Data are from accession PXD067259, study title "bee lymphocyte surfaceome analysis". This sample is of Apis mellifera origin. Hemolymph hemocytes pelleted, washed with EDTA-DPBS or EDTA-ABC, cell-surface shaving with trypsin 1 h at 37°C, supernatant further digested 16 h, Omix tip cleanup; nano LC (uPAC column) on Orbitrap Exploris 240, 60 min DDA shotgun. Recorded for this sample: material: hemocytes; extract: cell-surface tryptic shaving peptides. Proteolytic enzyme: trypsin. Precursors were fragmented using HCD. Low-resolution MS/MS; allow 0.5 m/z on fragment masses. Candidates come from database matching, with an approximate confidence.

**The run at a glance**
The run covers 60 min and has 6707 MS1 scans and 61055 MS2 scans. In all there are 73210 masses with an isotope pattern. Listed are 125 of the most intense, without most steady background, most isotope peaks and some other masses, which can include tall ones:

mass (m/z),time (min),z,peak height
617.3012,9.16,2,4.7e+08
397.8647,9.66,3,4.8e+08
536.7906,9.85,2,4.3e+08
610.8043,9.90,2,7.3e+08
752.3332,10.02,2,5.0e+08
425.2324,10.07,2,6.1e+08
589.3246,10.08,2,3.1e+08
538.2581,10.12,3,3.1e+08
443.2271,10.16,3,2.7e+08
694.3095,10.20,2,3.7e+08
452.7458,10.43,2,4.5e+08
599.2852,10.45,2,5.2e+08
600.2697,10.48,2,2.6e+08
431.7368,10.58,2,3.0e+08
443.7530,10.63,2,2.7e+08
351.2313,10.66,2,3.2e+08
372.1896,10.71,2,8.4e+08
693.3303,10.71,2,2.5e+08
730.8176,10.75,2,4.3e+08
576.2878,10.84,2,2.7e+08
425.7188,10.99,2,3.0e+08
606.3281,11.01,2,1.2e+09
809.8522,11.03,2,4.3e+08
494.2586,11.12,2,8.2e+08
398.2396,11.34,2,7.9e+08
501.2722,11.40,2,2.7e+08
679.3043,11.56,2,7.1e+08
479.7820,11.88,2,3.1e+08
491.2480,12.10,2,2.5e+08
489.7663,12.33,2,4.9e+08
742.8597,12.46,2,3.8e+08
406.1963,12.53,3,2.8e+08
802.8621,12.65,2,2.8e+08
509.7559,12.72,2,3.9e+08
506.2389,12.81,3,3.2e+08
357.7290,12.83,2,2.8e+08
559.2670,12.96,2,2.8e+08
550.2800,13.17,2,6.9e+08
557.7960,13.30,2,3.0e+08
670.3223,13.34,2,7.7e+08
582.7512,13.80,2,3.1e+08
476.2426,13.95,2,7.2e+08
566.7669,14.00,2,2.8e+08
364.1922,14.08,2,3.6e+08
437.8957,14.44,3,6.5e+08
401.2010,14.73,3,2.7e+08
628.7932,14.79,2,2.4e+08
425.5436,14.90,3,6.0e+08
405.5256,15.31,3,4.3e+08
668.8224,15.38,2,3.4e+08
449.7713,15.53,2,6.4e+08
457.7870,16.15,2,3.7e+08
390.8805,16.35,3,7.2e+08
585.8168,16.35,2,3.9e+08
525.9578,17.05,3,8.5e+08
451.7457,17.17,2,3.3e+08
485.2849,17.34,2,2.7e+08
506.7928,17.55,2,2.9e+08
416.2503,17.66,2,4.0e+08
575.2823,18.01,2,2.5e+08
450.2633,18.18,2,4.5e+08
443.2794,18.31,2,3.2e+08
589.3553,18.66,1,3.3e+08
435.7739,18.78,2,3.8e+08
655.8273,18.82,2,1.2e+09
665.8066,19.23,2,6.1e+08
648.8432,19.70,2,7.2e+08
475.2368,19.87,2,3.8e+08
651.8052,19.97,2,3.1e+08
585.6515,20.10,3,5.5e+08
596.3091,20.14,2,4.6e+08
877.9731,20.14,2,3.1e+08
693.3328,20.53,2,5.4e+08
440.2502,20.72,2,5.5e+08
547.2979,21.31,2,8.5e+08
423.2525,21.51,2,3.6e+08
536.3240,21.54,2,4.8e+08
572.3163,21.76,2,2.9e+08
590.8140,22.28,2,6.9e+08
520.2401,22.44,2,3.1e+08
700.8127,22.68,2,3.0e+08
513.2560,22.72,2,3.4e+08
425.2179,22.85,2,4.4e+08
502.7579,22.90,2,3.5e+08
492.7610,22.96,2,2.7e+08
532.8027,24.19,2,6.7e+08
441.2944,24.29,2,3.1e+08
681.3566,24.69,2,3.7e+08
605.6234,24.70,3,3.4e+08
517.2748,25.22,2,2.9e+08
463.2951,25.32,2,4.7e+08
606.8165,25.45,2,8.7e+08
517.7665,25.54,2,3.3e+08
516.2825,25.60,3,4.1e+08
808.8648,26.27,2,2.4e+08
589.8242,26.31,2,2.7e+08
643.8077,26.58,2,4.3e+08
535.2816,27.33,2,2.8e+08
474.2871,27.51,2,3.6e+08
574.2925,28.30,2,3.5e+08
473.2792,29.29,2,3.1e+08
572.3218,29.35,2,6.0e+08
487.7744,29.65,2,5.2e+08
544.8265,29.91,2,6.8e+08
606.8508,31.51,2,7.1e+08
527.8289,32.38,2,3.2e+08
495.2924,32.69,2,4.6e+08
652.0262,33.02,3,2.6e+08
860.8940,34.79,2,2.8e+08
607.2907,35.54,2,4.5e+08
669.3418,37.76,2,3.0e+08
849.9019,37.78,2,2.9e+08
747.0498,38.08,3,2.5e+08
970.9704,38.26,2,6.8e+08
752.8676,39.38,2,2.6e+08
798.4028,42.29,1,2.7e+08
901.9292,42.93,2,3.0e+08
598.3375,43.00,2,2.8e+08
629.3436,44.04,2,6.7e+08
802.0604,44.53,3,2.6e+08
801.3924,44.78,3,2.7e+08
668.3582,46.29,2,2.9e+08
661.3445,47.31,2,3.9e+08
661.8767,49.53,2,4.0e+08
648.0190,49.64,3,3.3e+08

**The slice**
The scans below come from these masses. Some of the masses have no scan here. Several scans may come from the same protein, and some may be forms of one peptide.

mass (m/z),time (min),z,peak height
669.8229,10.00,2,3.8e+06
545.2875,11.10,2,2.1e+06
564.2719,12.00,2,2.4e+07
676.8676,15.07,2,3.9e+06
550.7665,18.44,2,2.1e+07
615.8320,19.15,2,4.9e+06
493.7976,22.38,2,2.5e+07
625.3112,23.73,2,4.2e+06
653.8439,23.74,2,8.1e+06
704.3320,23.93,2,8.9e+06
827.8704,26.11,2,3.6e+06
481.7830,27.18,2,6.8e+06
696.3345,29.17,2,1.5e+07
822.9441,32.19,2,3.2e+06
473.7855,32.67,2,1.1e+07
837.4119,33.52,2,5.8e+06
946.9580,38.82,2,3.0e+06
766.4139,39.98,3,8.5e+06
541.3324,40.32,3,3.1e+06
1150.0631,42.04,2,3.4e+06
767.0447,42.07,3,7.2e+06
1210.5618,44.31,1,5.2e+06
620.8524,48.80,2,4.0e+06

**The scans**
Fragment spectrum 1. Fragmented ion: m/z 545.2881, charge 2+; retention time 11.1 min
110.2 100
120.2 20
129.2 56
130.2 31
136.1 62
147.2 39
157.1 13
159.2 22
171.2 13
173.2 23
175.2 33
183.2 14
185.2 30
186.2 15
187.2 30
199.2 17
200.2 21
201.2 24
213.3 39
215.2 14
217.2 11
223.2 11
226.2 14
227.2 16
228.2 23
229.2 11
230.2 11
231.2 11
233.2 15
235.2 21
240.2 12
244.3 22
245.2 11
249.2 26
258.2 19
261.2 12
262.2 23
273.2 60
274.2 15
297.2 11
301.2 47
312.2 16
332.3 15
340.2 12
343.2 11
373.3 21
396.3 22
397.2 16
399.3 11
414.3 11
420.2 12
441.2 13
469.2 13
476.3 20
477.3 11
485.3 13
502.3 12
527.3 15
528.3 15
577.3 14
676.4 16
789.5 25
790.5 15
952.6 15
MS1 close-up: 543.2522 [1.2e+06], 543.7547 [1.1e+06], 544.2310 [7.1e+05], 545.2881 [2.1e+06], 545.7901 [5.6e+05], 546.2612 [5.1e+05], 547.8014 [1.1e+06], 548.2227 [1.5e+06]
Best match: HYLSIGSGQK
Confidence: 0.99
Source protein: Mitochondrial glutamate carrier 2 (LOC414011, A0A7M7L5B0)
Explained peaks:
  129.2 y1-H2O
  136.1 immonium Y
  147.2 y1
  258.2 y2-NH3
  273.2 a2
  301.2 b2
  332.3 y3
  396.3 b3-H2O
  414.3 b3
  476.3 y5
  676.4 y7
  789.5 y8
  790.5 y8+i
  952.6 y9

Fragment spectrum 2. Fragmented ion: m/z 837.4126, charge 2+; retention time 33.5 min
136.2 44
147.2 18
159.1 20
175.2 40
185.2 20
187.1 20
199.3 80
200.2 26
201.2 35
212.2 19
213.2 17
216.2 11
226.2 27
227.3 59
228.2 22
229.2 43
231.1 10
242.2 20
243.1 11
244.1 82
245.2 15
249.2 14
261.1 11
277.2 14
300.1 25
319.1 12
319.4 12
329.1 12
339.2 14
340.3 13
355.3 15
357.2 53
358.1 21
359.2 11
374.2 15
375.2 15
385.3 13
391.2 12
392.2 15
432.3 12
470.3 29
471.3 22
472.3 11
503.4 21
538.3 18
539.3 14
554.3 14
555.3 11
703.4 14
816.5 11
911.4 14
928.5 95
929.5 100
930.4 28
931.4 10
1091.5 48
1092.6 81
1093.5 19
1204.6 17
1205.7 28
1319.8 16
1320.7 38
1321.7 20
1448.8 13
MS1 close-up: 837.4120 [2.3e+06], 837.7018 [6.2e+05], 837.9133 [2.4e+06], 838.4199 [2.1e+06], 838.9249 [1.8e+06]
Best match: LLQDIYPNYYSER
Confidence: 0.99
Source protein: Adipocyte plasma membrane-associated protein (LOC552536, A0A7M7GAJ0)
Explained peaks:
  136.2 immonium Y
  175.2 y1
  199.3 a2
  227.3 b2
  355.3 b3
  374.2 y3-NH3
  391.2 y3
  470.3 b4
  554.3 y4
  911.4 y7-NH3
  928.5 y7
  1091.5 y8
  1204.6 y9
  1319.8 y10

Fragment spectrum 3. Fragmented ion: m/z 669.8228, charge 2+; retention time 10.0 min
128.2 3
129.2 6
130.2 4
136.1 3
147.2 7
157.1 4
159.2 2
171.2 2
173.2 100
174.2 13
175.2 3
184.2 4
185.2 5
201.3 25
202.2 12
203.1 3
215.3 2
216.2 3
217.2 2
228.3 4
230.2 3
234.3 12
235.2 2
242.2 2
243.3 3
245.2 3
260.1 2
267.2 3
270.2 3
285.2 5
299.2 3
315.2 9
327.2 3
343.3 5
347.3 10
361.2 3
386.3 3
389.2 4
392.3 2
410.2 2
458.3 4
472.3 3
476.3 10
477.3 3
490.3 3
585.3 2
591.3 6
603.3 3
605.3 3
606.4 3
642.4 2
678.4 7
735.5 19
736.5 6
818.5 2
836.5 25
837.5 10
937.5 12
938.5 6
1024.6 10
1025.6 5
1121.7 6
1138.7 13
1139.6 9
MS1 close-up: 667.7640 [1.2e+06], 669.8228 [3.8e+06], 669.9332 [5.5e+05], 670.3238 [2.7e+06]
Best match: SINSTTGSDELSK
Confidence: 0.99
Source protein: Aspartate--tRNA ligase, cytoplasmic (LOC409945, A0A7M7R6A3)
Explained peaks:
  129.2 y1-H2O
  147.2 y1
  173.2 a2
  201.3 b2
  216.2 y2-H2O
  234.3 y2
  315.2 b3
  347.3 y3
  458.3 y4-H2O
  476.3 y4
  477.3 y4+i
  591.3 y5
  678.4 y6
  735.5 y7
  736.5 y7+i
  818.5 y8-H2O
  836.5 y8
  837.5 y8+i
  937.5 y9
  938.5 y9+i
  1024.6 y10
  1025.6 y10+i
  1121.7 y11-NH3
  1138.7 y11
  1139.6 y11+i

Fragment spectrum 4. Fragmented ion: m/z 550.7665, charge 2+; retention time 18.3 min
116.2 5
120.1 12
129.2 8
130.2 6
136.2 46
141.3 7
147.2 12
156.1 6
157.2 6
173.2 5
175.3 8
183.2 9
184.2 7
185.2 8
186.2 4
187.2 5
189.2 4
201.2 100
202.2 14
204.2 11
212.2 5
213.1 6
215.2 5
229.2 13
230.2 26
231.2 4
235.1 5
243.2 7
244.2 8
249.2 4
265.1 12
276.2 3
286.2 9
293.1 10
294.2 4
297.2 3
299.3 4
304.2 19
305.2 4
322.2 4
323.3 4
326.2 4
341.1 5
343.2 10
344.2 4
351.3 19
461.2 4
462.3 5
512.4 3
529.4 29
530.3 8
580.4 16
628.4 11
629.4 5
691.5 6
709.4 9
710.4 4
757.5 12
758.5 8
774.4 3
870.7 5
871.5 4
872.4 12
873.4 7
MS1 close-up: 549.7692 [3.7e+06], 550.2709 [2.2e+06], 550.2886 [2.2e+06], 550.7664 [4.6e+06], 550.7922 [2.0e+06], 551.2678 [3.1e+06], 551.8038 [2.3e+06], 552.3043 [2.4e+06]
Best match: DIYETQFGK
Confidence: 0.99
Source protein: Adipocyte plasma membrane-associated protein (LOC552536, A0A7M7GAJ0)
Explained peaks:
  120.1 immonium F
  129.2 y1-H2O
  136.2 immonium Y
  147.2 y1
  187.2 y2-NH3
  201.2 a2
  204.2 y2
  229.2 b2
  351.3 y3
  462.3 y4-NH3
  580.4 y5
  691.5 y6-H2O
  709.4 y6
  710.4 y6+i
  872.4 y7
  873.4 y7+i

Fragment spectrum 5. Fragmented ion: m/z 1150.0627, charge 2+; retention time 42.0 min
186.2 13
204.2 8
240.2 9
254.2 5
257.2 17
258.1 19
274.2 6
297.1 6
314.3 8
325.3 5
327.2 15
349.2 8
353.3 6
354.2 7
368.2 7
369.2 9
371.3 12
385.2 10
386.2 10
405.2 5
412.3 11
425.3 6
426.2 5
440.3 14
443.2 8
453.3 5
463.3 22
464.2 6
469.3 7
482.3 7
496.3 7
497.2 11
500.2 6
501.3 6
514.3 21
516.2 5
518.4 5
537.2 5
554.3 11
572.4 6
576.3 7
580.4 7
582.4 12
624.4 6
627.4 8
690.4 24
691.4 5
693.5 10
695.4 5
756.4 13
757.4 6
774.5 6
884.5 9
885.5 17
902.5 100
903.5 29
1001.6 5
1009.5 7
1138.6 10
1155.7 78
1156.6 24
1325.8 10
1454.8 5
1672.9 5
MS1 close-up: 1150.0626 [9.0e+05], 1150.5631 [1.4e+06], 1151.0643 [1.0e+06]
Best match: AGQQEIFAEGLPGVPDNINSDK
Confidence: 0.99
Source protein: Adipocyte plasma membrane-associated protein (LOC552536, A0A7M7GAJ0)
Explained peaks:
  240.2 b3-NH3
  257.2 b3
  349.2 y3
  368.2 b4-NH3
  385.2 b4
  463.3 y4
  464.2 y4+i
  496.3 b5-H2O
  497.2 b5-NH3
  514.3 b5
  576.3 y5
  627.4 b6
  690.4 y6
  691.4 y6+i
  756.4 b7-H2O
  774.5 b7
  884.5 y8-H2O or y17-H2O^2
  885.5 y8-NH3
  902.5 y8
  903.5 y8+i
  1001.6 y9
  1138.6 y11-NH3
  1155.7 y11
  1156.6 y11+i
  1325.8 y13
  1454.8 y14
  1672.9 y16

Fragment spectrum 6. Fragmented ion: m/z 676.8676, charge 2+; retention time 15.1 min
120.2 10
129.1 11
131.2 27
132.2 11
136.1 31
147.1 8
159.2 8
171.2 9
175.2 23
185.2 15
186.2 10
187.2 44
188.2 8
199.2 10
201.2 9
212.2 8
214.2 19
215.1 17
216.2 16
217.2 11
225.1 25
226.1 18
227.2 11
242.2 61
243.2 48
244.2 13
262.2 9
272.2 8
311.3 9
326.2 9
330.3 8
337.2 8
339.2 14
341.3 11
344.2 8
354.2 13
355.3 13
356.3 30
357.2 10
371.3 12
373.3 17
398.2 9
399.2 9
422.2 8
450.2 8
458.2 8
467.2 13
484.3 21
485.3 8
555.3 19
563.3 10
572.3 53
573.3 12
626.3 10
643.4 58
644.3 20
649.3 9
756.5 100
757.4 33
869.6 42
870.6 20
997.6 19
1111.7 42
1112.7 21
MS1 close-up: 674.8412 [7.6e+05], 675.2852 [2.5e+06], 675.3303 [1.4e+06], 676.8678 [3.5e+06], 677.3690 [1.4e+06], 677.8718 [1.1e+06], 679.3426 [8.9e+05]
Best match: LQNQIIAPNGER
Confidence: 0.99
Source protein: Mitochondrial glutamate carrier 2 (LOC414011, A0A7M7L5B0)
Explained peaks:
  175.2 y1
  214.2 a2
  225.1 b2-NH3
  242.2 b2
  339.2 b3-NH3
  344.2 y3-NH3
  356.3 b3
  357.2 b3+i
  458.2 y4-NH3
  467.2 b4-NH3
  484.3 b4
  485.3 b4+i
  555.3 y5-NH3
  572.3 y5
  573.3 y5+i
  626.3 y6-NH3
  643.4 y6
  644.3 y6+i
  756.5 y7
  757.4 y7+i
  869.6 y8
  870.6 y8+i
  997.6 y9
  1111.7 y10
  1112.7 y10+i

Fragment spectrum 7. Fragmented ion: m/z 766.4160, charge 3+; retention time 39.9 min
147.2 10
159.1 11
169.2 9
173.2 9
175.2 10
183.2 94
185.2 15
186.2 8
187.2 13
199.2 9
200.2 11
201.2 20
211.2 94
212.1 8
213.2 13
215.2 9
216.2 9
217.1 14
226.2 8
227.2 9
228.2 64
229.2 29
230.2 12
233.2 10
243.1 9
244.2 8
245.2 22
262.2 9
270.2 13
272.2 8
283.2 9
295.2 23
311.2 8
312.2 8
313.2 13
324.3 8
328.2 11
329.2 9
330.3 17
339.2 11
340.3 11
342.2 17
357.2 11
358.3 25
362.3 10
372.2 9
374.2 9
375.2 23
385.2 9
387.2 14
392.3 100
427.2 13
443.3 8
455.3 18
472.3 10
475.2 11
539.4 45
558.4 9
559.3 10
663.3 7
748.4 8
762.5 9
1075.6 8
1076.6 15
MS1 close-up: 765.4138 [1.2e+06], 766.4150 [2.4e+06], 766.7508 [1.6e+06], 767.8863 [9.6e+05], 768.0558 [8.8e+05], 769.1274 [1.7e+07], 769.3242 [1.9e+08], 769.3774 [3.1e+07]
Best match: ITGPNQVVALSPDGSVVSTINTK
Confidence: 0.45
Source protein: Dihydrolipoyl dehydrogenase (551039, A0A7M7R758), if the peptide is right
Explained peaks:
  147.2 y1
  187.2 a2
  215.2 b2
  272.2 b3
  362.3 y3
  475.2 y4
  558.4 y5-H2O
  559.3 y5-NH3
  663.3 y6
  762.5 y7

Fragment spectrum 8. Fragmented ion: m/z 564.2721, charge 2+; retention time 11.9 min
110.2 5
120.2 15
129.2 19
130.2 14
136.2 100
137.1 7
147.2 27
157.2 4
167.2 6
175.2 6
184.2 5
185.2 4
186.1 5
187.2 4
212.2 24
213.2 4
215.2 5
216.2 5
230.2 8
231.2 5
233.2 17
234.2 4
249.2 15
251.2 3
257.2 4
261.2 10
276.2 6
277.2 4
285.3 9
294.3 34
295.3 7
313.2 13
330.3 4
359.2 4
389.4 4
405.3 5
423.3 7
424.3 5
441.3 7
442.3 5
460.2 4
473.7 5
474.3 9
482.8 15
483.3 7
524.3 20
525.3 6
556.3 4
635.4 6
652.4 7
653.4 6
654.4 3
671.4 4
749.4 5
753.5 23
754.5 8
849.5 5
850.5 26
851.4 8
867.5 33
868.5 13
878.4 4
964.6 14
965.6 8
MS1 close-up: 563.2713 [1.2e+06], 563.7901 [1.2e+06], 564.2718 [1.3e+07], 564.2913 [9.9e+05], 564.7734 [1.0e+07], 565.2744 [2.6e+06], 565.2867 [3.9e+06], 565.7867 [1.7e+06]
Best match: YPNTQTEFK
Confidence: 0.99
Source protein: Adipocyte plasma membrane-associated protein (LOC552536, A0A7M7GAJ0)
Explained peaks:
  120.2 immonium F
  129.2 y1-H2O
  147.2 y1
  233.2 a2
  261.2 b2
  276.2 y2-H2O
  294.3 y2
  405.3 y3-H2O
  423.3 y3
  482.8 y8^2
  524.3 y4
  525.3 y4+i
  635.4 y5-NH3
  652.4 y5
  753.5 y6
  754.5 y6+i
  849.5 y7-H2O
  850.5 y7-NH3
  851.4 y7-NH3+i
  867.5 y7
  868.5 y7+i
  964.6 y8
  965.6 y8+i

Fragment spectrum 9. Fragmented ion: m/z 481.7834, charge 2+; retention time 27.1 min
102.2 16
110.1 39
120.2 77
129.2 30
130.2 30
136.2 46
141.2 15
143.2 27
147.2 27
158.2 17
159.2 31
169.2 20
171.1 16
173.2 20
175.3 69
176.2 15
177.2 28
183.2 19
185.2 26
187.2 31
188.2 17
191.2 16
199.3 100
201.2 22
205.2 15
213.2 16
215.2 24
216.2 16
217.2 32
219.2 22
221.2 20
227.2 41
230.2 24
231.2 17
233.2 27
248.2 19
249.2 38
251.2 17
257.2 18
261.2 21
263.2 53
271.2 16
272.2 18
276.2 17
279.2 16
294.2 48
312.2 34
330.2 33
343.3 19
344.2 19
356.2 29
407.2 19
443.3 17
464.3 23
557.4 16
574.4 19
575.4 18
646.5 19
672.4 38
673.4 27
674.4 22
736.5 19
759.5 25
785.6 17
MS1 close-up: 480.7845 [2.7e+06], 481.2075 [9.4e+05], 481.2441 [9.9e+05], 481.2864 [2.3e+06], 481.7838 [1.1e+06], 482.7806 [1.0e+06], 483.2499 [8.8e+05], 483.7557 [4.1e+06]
Best match: ILDTLLM(ox)K
Confidence: 0.90
Source protein: Adipocyte plasma membrane-associated protein (LOC552536, A0A7M7GAJ0)
Explained peaks:
  129.2 y1-H2O
  147.2 y1
  199.3 a2
  227.2 b2
  276.2 y2-H2O
  294.2 y2
  407.2 y3
  443.3 b4
  736.5 y6

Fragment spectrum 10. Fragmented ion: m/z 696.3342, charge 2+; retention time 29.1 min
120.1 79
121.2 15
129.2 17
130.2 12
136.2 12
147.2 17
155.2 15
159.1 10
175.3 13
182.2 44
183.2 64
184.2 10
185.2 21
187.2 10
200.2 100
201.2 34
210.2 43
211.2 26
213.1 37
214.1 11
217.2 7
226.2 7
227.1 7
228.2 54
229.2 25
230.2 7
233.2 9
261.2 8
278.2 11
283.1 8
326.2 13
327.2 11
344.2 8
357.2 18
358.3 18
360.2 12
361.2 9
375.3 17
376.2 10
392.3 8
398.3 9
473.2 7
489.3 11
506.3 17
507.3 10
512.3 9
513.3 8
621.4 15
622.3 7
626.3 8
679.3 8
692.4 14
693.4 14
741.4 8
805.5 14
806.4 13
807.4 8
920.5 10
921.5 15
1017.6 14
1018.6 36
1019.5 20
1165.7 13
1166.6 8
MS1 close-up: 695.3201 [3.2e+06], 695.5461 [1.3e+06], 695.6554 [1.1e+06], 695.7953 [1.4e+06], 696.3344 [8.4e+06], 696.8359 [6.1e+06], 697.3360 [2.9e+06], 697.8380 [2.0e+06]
Best match: QVFPDLADNNMK
Confidence: 0.99
Source protein: Adipocyte plasma membrane-associated protein (LOC552536, A0A7M7GAJ0)
Explained peaks:
  120.1 immonium F
  129.2 y1-H2O
  147.2 y1
  200.2 a2
  210.2 b2-H2O
  228.2 b2
  261.2 y2-NH3
  278.2 y2
  357.2 b3-H2O
  358.3 b3-NH3
  375.3 b3
  392.3 y3
  489.3 y4-NH3
  506.3 y4
  621.4 y5
  622.3 y5+i
  692.4 y6
  805.5 y7
  920.5 y8
  1017.6 y9

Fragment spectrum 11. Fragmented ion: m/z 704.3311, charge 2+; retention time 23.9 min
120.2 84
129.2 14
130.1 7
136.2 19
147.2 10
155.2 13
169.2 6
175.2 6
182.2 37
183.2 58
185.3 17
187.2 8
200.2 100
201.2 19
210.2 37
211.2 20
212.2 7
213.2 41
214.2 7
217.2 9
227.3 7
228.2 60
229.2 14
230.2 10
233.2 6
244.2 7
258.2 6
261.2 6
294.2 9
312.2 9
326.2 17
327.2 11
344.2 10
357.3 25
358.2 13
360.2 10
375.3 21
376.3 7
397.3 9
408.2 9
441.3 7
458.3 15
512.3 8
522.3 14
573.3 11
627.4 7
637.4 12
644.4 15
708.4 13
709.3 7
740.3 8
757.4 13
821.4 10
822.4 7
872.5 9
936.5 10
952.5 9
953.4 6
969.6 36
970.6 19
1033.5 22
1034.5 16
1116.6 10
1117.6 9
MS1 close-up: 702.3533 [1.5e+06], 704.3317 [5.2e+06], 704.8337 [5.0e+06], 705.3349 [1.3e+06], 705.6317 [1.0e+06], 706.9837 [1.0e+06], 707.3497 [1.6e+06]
Relative to scan 10, this peptide measures about 15.99 Da heavier. Recurring here: that scan's b2, b3 and y1. Moved by the same mass: scan 10's y2 to 294.2, y3 to 408.2, y4 to 522.3, y5 to 637.4, y6 to 708.4.
Best match: QVFPDLADNNM(ox)K
Confidence: 0.99
Source protein: Adipocyte plasma membrane-associated protein (LOC552536, A0A7M7GAJ0)
Explained peaks:
  120.2 immonium F
  129.2 y1-H2O
  147.2 y1
  200.2 a2
  210.2 b2-H2O
  228.2 b2
  294.2 y2
  357.3 b3-H2O
  375.3 b3
  376.3 b3+i
  408.2 y3
  522.3 y4
  637.4 y5
  708.4 y6
  709.3 y6+i
  821.4 y7
  822.4 y7+i
  936.5 y8
  1033.5 y9
  1034.5 y9+i

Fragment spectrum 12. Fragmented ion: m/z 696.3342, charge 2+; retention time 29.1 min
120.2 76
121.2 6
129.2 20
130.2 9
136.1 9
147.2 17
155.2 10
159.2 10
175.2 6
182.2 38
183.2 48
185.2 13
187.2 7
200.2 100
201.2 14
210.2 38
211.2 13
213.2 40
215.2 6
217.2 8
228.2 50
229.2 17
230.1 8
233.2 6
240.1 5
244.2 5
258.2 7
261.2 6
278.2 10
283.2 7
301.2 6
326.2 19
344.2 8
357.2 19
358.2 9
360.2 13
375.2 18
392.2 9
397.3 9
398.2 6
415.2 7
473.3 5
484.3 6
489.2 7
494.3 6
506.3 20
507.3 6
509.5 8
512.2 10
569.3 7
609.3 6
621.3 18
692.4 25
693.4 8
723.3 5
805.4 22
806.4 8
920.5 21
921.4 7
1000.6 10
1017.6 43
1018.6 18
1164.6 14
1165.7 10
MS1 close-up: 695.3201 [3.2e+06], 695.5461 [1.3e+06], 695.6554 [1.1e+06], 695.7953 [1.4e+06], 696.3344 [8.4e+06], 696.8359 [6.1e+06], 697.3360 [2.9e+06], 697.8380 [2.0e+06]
Same precursor as scan 10 and at about the same time. The peaks in common include that scan's y2, y3, y4, y5, y6, y7, y8 and y9.
Best match: QVFPDLADNNMK
Confidence: 0.99
Source protein: Adipocyte plasma membrane-associated protein (LOC552536, A0A7M7GAJ0)
Explained peaks:
  120.2 immonium F
  129.2 y1-H2O
  147.2 y1
  200.2 a2
  210.2 b2-H2O
  228.2 b2
  261.2 y2-NH3
  278.2 y2
  357.2 b3-H2O
  375.2 b3
  392.2 y3
  489.2 y4-NH3
  506.3 y4
  507.3 y4+i
  509.5 y9^2
  569.3 b5-H2O
  621.3 y5
  692.4 y6
  693.4 y6+i
  805.4 y7
  806.4 y7+i
  920.5 y8
  921.4 y8+i
  1000.6 b9
  1017.6 y9
  1018.6 y9+i
  1164.6 y10
  1165.7 y10+i

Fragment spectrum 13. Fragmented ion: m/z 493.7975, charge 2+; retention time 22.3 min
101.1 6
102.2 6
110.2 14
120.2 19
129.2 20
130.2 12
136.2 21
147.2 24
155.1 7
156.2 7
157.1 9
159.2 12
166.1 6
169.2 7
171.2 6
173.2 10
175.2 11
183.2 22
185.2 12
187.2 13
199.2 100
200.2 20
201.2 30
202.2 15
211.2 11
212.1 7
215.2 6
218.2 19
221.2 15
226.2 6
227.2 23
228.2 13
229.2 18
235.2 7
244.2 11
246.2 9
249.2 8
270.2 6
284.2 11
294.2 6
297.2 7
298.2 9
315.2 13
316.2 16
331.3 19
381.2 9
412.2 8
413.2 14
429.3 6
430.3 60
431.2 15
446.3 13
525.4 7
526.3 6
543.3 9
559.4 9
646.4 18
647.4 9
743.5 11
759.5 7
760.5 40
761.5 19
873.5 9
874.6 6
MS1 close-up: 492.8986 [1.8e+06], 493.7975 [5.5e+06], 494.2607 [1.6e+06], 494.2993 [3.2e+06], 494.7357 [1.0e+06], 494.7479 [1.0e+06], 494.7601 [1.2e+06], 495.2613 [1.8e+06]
Best match: IINSLDIAK
Confidence: 0.99
Source protein: Adipocyte plasma membrane-associated protein (LOC552536, A0A7M7GAJ0)
Explained peaks:
  129.2 y1-H2O
  147.2 y1
  199.2 a2
  201.2 y2-NH3
  218.2 y2
  227.2 b2
  331.3 y3
  429.3 y4-NH3
  446.3 y4
  559.4 y5
  646.4 y6
  647.4 y6+i
  743.5 y7-NH3
  760.5 y7
  761.5 y7+i
  873.5 y8
  874.6 y8+i

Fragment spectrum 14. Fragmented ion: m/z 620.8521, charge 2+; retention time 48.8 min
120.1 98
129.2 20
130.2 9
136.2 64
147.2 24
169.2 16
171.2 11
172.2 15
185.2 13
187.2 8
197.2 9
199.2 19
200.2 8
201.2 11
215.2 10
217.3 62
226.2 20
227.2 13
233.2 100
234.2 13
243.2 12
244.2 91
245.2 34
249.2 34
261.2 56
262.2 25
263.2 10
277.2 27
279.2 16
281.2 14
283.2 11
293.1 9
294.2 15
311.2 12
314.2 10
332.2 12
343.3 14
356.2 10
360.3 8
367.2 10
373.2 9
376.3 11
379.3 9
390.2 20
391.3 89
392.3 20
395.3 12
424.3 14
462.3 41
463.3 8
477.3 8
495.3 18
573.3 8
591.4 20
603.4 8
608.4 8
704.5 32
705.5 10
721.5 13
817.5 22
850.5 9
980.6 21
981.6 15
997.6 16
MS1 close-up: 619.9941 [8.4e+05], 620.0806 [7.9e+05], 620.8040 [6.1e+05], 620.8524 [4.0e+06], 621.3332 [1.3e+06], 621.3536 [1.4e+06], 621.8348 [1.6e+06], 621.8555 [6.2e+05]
Best match: LFYLIEAPFK
Confidence: 0.99
Source protein: Adipocyte plasma membrane-associated protein (LOC552536, A0A7M7GAJ0)
Explained peaks:
  120.1 immonium F
  129.2 y1-H2O
  136.2 immonium Y
  147.2 y1
  233.2 a2
  243.2 b2-H2O
  261.2 b2
  277.2 y2-NH3
  294.2 y2
  373.2 y3-H2O
  391.3 y3
  392.3 y3+i
  424.3 b3
  462.3 y4
  463.3 y4+i
  573.3 y5-H2O
  591.4 y5
  704.5 y6
  705.5 y6+i
  817.5 y7
  850.5 b7
  980.6 y8
  981.6 y8+i

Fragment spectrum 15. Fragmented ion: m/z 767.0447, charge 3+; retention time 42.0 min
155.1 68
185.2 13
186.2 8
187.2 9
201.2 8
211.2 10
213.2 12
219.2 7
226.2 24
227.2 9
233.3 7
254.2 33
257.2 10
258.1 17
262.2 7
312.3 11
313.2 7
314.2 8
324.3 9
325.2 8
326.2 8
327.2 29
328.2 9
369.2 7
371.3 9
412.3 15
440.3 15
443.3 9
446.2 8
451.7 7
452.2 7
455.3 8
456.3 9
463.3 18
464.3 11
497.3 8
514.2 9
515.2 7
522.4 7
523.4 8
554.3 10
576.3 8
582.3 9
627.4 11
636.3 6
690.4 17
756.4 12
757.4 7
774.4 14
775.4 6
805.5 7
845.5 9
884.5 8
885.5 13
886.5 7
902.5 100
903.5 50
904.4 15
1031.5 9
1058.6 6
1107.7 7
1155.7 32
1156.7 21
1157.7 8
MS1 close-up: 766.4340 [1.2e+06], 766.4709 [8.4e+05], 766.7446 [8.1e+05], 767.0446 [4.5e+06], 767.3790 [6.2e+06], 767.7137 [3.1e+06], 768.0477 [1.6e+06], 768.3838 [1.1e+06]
The same neutral mass as scan 5, in a different charge state and at about the same time. The peaks in common include scan 5's b5, b6, b7, y4, y5, y6, y8 and y11.
Best match: AGQQEIFAEGLPGVPDNINSDK
Confidence: 0.99
Source protein: Adipocyte plasma membrane-associated protein (LOC552536, A0A7M7GAJ0)
Explained peaks:
  257.2 b3
  262.2 y2
  446.2 y4-NH3
  451.7 y8^2
  463.3 y4
  497.3 b5-NH3
  514.2 b5
  576.3 y5
  627.4 b6
  690.4 y6
  756.4 b7-H2O
  774.4 b7
  775.4 b7+i
  805.5 y7
  845.5 b8
  884.5 y8-H2O or y17-H2O^2
  885.5 y8-NH3
  886.5 y8-NH3+i
  902.5 y8
  903.5 y8+i
  1031.5 b10
  1058.6 y10
  1155.7 y11
  1156.7 y11+i

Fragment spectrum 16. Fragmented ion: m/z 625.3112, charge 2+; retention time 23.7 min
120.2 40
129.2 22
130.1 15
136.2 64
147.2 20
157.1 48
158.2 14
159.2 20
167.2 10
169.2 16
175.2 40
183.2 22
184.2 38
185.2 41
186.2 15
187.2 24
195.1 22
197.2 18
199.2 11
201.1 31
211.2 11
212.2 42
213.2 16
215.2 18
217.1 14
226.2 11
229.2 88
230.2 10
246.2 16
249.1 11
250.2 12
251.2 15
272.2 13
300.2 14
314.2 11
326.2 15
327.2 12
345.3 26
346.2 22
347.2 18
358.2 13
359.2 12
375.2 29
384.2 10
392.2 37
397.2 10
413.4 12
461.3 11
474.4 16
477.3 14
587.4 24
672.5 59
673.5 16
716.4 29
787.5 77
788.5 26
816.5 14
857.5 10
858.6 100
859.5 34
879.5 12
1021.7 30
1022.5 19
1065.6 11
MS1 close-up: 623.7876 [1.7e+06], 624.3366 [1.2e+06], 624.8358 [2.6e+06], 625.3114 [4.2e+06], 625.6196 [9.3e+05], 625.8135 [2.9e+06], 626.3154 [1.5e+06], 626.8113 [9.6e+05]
Best match: NNYAAEIEAVR
Confidence: 0.99
Source protein: Aspartate--tRNA ligase, cytoplasmic (LOC409945, A0A7M7R6A3)
Explained peaks:
  136.2 immonium Y
  157.1 y1-H2O
  175.2 y1
  201.1 a2
  211.2 b2-H2O
  212.2 b2-NH3
  229.2 b2
  345.3 y3
  375.2 b3-NH3
  392.2 b3
  474.4 y4
  587.4 y5
  716.4 y6
  787.5 y7
  788.5 y7+i
  858.6 y8
  859.5 y8+i
  1021.7 y9
  1022.5 y9+i

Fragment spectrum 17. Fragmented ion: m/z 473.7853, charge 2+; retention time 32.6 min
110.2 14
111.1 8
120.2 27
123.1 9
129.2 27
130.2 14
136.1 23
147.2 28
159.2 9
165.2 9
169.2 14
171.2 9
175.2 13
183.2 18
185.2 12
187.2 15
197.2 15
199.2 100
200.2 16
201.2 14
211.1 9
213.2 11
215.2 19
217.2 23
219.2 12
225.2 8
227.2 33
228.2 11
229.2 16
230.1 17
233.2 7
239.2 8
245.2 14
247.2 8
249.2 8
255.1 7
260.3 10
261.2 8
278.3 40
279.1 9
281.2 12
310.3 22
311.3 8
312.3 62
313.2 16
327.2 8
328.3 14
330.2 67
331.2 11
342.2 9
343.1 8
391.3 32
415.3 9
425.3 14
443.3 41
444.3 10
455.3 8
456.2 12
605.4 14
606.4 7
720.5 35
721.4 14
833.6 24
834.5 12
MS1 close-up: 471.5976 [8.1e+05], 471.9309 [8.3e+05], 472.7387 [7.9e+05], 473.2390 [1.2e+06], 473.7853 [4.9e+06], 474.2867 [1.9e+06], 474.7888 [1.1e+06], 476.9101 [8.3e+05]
Against scan 9, the neutral mass is about 16.00 Da lighter. Recurring here: scan 9's b2, b4 and y1. Shifted by that mass: scan 9's y2 to 278.3, y3 to 391.3, y6 to 720.5.
Best match: ILDTLLMK
Confidence: 0.99
Source protein: Adipocyte plasma membrane-associated protein (LOC552536, A0A7M7GAJ0)
Explained peaks:
  129.2 y1-H2O
  147.2 y1
  199.2 a2
  227.2 b2
  278.3 y2
  342.2 b3
  391.3 y3
  415.3 a4
  425.3 b4-H2O
  443.3 b4
  444.3 b4+i
  605.4 y5
  606.4 y5+i
  720.5 y6
  721.4 y6+i
  833.6 y7
  834.5 y7+i

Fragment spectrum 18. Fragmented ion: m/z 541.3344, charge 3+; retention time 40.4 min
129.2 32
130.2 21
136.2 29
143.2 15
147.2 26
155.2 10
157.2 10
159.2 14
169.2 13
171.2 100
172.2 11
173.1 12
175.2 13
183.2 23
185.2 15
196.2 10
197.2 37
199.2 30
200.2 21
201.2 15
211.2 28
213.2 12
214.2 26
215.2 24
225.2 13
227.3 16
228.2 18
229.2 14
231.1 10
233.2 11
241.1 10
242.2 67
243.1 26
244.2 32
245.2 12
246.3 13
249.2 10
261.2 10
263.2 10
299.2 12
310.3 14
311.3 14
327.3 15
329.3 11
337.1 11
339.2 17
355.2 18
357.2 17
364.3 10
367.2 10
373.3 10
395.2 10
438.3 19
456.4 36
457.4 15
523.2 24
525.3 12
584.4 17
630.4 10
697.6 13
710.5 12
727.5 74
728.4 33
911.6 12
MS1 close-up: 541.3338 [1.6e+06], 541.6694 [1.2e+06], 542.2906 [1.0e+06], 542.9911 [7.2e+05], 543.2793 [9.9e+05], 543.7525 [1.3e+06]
Best match: VVQIEENLIKPLVK
Confidence: 0.99
Source protein: Adipocyte plasma membrane-associated protein (LOC552536, A0A7M7GAJ0)
Explained peaks:
  129.2 y1-H2O
  147.2 y1
  171.2 a2
  199.2 b2
  228.2 y2-H2O
  246.3 y2
  310.3 b3-NH3
  327.3 b3
  438.3 y4-H2O
  456.4 y4
  457.4 y4+i
  584.4 y5
  697.6 y6

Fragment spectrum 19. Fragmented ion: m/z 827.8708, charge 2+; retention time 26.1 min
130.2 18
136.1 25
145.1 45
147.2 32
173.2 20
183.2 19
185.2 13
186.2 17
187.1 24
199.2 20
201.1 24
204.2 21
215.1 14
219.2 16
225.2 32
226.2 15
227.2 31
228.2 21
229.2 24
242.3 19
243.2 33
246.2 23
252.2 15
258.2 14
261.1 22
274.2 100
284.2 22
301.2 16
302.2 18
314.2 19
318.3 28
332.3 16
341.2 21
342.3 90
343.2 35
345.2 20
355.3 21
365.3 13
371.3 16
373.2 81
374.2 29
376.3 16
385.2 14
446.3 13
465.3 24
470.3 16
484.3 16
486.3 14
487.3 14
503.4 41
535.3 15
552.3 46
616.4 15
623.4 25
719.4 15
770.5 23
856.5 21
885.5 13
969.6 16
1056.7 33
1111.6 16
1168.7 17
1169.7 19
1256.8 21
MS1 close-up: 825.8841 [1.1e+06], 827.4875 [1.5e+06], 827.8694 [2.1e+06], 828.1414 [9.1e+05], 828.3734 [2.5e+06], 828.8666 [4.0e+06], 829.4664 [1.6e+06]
Best match: SGEVNGPEDFASFNGK
Confidence: 0.99
Source protein: Adipocyte plasma membrane-associated protein (LOC552536, A0A7M7GAJ0)
Explained peaks:
  145.1 b2
  147.2 y1
  186.2 y2-H2O
  204.2 y2
  246.2 a3
  274.2 b3
  301.2 y3-NH3
  318.3 y3
  345.2 a4
  355.3 b4-H2O
  373.2 b4
  374.2 b4+i
  465.3 y4
  470.3 b5-NH3
  487.3 b5
  535.3 y5-NH3
  552.3 y5
  623.4 y6
  770.5 y7
  885.5 y8
  1111.6 y10
  1168.7 y11

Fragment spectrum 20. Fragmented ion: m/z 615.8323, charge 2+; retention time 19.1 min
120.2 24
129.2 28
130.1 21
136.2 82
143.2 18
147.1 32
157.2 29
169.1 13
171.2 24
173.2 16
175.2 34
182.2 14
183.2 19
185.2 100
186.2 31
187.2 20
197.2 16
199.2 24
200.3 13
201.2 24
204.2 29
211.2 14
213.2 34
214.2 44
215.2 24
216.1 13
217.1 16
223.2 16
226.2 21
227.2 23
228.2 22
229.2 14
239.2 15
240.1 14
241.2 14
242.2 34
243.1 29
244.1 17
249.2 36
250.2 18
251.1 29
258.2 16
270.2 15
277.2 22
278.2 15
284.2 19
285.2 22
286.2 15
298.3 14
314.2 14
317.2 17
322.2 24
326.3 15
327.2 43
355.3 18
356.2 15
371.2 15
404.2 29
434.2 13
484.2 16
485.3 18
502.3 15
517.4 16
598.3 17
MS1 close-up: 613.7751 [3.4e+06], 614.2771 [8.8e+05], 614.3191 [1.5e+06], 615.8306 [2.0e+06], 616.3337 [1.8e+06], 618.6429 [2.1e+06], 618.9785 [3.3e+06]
Best match: IVQEEDISIGK
Confidence: 0.90
Source protein: Aspartate--tRNA ligase, cytoplasmic (LOC409945, A0A7M7R6A3)
Explained peaks:
  129.2 y1-H2O
  147.1 y1
  185.2 a2
  204.2 y2
  213.2 b2
  317.2 y3
  404.2 y4
  517.4 y5

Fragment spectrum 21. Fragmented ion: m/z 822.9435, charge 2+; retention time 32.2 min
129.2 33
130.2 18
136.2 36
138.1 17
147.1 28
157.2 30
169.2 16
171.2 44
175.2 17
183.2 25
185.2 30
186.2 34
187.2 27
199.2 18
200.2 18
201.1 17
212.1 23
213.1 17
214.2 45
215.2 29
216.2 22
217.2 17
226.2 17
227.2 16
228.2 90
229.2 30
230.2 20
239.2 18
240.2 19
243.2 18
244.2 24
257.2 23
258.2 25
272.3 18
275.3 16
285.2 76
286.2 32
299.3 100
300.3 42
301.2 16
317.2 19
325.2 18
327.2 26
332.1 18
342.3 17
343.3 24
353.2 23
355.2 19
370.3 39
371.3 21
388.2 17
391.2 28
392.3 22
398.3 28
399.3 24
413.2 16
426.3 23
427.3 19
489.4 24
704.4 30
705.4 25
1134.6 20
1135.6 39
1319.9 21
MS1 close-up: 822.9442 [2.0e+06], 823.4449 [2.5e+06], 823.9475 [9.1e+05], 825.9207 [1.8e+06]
Best match: IGGVAIDSEVSQTLQK
Confidence: 0.99
Source protein: Dihydrolipoyl dehydrogenase (551039, A0A7M7R758)
Explained peaks:
  129.2 y1-H2O
  147.1 y1
  171.2 b2
  200.2 a3
  228.2 b3
  257.2 y2-H2O
  258.2 y2-NH3
  275.3 y2
  299.3 a4
  327.2 b4
  370.3 y3-H2O or a5
  388.2 y3
  398.3 b5
  489.4 y4
  704.4 y6
  1134.6 y10

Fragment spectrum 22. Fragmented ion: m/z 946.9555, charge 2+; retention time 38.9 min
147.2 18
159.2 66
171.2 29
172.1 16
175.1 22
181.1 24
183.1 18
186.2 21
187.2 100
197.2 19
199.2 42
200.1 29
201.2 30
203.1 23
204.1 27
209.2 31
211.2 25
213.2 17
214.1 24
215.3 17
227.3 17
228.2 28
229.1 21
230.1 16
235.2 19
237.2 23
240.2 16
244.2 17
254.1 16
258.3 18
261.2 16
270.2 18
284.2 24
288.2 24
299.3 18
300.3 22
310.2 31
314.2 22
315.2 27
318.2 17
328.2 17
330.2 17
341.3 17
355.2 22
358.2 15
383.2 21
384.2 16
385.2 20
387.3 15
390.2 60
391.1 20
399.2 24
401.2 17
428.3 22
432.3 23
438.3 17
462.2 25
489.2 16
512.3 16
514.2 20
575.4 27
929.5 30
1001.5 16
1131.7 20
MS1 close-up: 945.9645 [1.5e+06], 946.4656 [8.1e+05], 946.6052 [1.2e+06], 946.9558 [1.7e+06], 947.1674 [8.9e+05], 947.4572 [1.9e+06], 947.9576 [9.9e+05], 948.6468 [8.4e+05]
Best match: not identified

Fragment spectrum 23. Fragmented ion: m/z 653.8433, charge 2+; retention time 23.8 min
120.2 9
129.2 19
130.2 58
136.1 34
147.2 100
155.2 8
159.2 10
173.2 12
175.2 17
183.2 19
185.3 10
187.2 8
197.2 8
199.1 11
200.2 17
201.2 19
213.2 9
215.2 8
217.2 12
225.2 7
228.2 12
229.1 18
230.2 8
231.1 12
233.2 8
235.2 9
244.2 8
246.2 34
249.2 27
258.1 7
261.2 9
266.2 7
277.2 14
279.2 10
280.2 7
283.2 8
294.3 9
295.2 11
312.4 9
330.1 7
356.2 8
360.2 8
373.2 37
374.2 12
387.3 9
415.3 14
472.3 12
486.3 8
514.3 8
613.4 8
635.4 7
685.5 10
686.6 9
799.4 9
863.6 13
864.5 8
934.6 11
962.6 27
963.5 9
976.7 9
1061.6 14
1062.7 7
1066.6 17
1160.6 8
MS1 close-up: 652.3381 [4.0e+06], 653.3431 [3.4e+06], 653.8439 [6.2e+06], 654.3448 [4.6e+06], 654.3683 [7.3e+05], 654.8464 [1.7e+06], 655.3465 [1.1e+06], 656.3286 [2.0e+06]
Best match: IYTGIHGGYVVQ
Confidence: 0.99
Source protein: Adipocyte plasma membrane-associated protein (LOC552536, A0A7M7GAJ0)
Explained peaks:
  129.2 y1-H2O
  130.2 y1-NH3
  136.1 immonium Y
  147.2 y1
  228.2 y2-H2O
  246.2 y2
  249.2 a2
  277.2 b2
  360.2 b3-H2O
  685.5 b6
  799.4 b8
  934.6 a9
  962.6 b9
  963.5 b9+i
  1061.6 b10
  1062.7 b10+i
  1160.6 b11

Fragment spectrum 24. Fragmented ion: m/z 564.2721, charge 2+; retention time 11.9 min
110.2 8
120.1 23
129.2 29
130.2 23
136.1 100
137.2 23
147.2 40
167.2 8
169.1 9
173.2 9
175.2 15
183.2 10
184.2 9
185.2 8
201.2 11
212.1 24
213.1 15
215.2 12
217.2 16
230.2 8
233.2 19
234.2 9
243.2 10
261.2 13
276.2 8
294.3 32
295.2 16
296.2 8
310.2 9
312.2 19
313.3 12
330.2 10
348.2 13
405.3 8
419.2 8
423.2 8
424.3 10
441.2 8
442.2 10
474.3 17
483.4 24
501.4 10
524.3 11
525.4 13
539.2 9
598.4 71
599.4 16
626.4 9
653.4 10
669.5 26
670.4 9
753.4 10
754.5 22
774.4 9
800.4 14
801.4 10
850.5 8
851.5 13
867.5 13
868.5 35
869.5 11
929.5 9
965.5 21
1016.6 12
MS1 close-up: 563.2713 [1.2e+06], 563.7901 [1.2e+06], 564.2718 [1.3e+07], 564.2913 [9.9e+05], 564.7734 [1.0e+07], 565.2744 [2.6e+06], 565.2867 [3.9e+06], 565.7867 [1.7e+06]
Same precursor as scan 8 and at about the same time. Shared peaks include that scan's b2, y1, y2, y3, y4, y6 and y7.
Best match: YPNTQTEFK
Confidence: 0.99
Source protein: Adipocyte plasma membrane-associated protein (LOC552536, A0A7M7GAJ0)
Explained peaks:
  120.1 immonium F
  129.2 y1-H2O
  147.2 y1
  233.2 a2
  243.2 b2-H2O
  261.2 b2
  276.2 y2-H2O
  294.3 y2
  405.3 y3-H2O
  423.2 y3
  524.3 y4
  753.4 y6
  850.5 y7-NH3
  867.5 y7

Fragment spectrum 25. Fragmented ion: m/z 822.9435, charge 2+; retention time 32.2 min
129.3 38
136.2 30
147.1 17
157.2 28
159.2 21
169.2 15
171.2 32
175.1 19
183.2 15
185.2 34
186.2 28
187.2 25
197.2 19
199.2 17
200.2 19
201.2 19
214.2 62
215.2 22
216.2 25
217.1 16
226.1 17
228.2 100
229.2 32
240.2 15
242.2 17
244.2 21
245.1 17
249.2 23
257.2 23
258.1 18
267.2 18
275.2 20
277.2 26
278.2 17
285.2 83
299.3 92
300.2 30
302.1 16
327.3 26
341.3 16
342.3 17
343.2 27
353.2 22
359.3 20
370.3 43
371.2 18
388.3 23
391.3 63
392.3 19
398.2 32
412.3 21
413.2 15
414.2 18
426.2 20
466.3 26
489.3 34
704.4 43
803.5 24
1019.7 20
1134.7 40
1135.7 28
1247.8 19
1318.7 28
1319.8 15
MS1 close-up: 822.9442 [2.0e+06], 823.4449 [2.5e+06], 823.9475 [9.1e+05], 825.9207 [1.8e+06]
Same precursor as scan 21 and at about the same time. The peaks in common include that scan's b4, b5, y1, y2, y3, y4, y6 and y10.
Best match: IGGVAIDSEVSQTLQK
Confidence: 0.99
Source protein: Dihydrolipoyl dehydrogenase (551039, A0A7M7R758)
Explained peaks:
  147.1 y1
  171.2 b2
  200.2 a3
  228.2 b3
  257.2 y2-H2O
  275.2 y2
  299.3 a4
  327.3 b4
  370.3 y3-H2O or a5
  388.3 y3
  398.2 b5
  489.3 y4
  704.4 y6
  803.5 y7
  1019.7 y9
  1134.7 y10
  1135.7 y10+i
  1247.8 y11
  1318.7 y12
  1319.8 y12+i

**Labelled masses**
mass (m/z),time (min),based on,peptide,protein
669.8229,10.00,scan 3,SINSTTGSDELSK,"Aspartate--tRNA ligase, cytoplasmic (A0A7M7R6A3)"
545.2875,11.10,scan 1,HYLSIGSGQK,Mitochondrial glutamate carrier 2 (A0A7M7L5B0)
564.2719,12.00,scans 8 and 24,YPNTQTEFK,Adipocyte plasma membrane-associated protein (A0A7M7GAJ0)
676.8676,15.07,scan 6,LQNQIIAPNGER,Mitochondrial glutamate carrier 2 (A0A7M7L5B0)
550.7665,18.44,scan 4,DIYETQFGK,Adipocyte plasma membrane-associated protein (A0A7M7GAJ0)
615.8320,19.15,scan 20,IVQEEDISIGK,"Aspartate--tRNA ligase, cytoplasmic (A0A7M7R6A3)"
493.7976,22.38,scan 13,IINSLDIAK,Adipocyte plasma membrane-associated protein (A0A7M7GAJ0)
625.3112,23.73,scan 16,NNYAAEIEAVR,"Aspartate--tRNA ligase, cytoplasmic (A0A7M7R6A3)"
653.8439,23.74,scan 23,IYTGIHGGYVVQ,Adipocyte plasma membrane-associated protein (A0A7M7GAJ0)
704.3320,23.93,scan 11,QVFPDLADNNM(ox)K,Adipocyte plasma membrane-associated protein (A0A7M7GAJ0)
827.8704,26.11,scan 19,SGEVNGPEDFASFNGK,Adipocyte plasma membrane-associated protein (A0A7M7GAJ0)
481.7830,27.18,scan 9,ILDTLLM(ox)K,Adipocyte plasma membrane-associated protein (A0A7M7GAJ0)
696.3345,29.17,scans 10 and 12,QVFPDLADNNMK,Adipocyte plasma membrane-associated protein (A0A7M7GAJ0)
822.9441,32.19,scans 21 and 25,IGGVAIDSEVSQTLQK,Dihydrolipoyl dehydrogenase (A0A7M7R758)
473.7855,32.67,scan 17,ILDTLLMK,Adipocyte plasma membrane-associated protein (A0A7M7GAJ0)
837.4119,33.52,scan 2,LLQDIYPNYYSER,Adipocyte plasma membrane-associated protein (A0A7M7GAJ0)
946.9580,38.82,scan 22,no label,-
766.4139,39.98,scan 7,ITGPNQVVALSPDGSVVSTINTK (only a guess),"Dihydrolipoyl dehydrogenase (A0A7M7R758), if the peptide is right"
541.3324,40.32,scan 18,VVQIEENLIKPLVK,Adipocyte plasma membrane-associated protein (A0A7M7GAJ0)
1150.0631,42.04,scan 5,AGQQEIFAEGLPGVPDNINSDK,Adipocyte plasma membrane-associated protein (A0A7M7GAJ0)
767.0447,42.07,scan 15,AGQQEIFAEGLPGVPDNINSDK,Adipocyte plasma membrane-associated protein (A0A7M7GAJ0)
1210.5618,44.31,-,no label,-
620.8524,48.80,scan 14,LFYLIEAPFK,Adipocyte plasma membrane-associated protein (A0A7M7GAJ0)

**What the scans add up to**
- Scans 1 and 6: 2 peptides of Mitochondrial glutamate carrier 2 (LOC414011, A0A7M7L5B0). These scans cover residues 43-54 and 102-111 of its 312 residues.
- Scans 2, 4, 5, 8, 9, 10, 11, 12, 13, 14, 15, 17, 18, 19, 23 and 24: 11 peptides of Adipocyte plasma membrane-associated protein (LOC552536, A0A7M7GAJ0). These scans cover residues 40-48, 59-97, 161-169, 251-272, 308-330, 361-368, 400-411 and 569-577 of its 590 residues.
- Scans 3, 16 and 20: 3 peptides of Aspartate--tRNA ligase, cytoplasmic (LOC409945, A0A7M7R6A3). These scans cover residues 6-18, 47-57 and 351-361 of its 533 residues.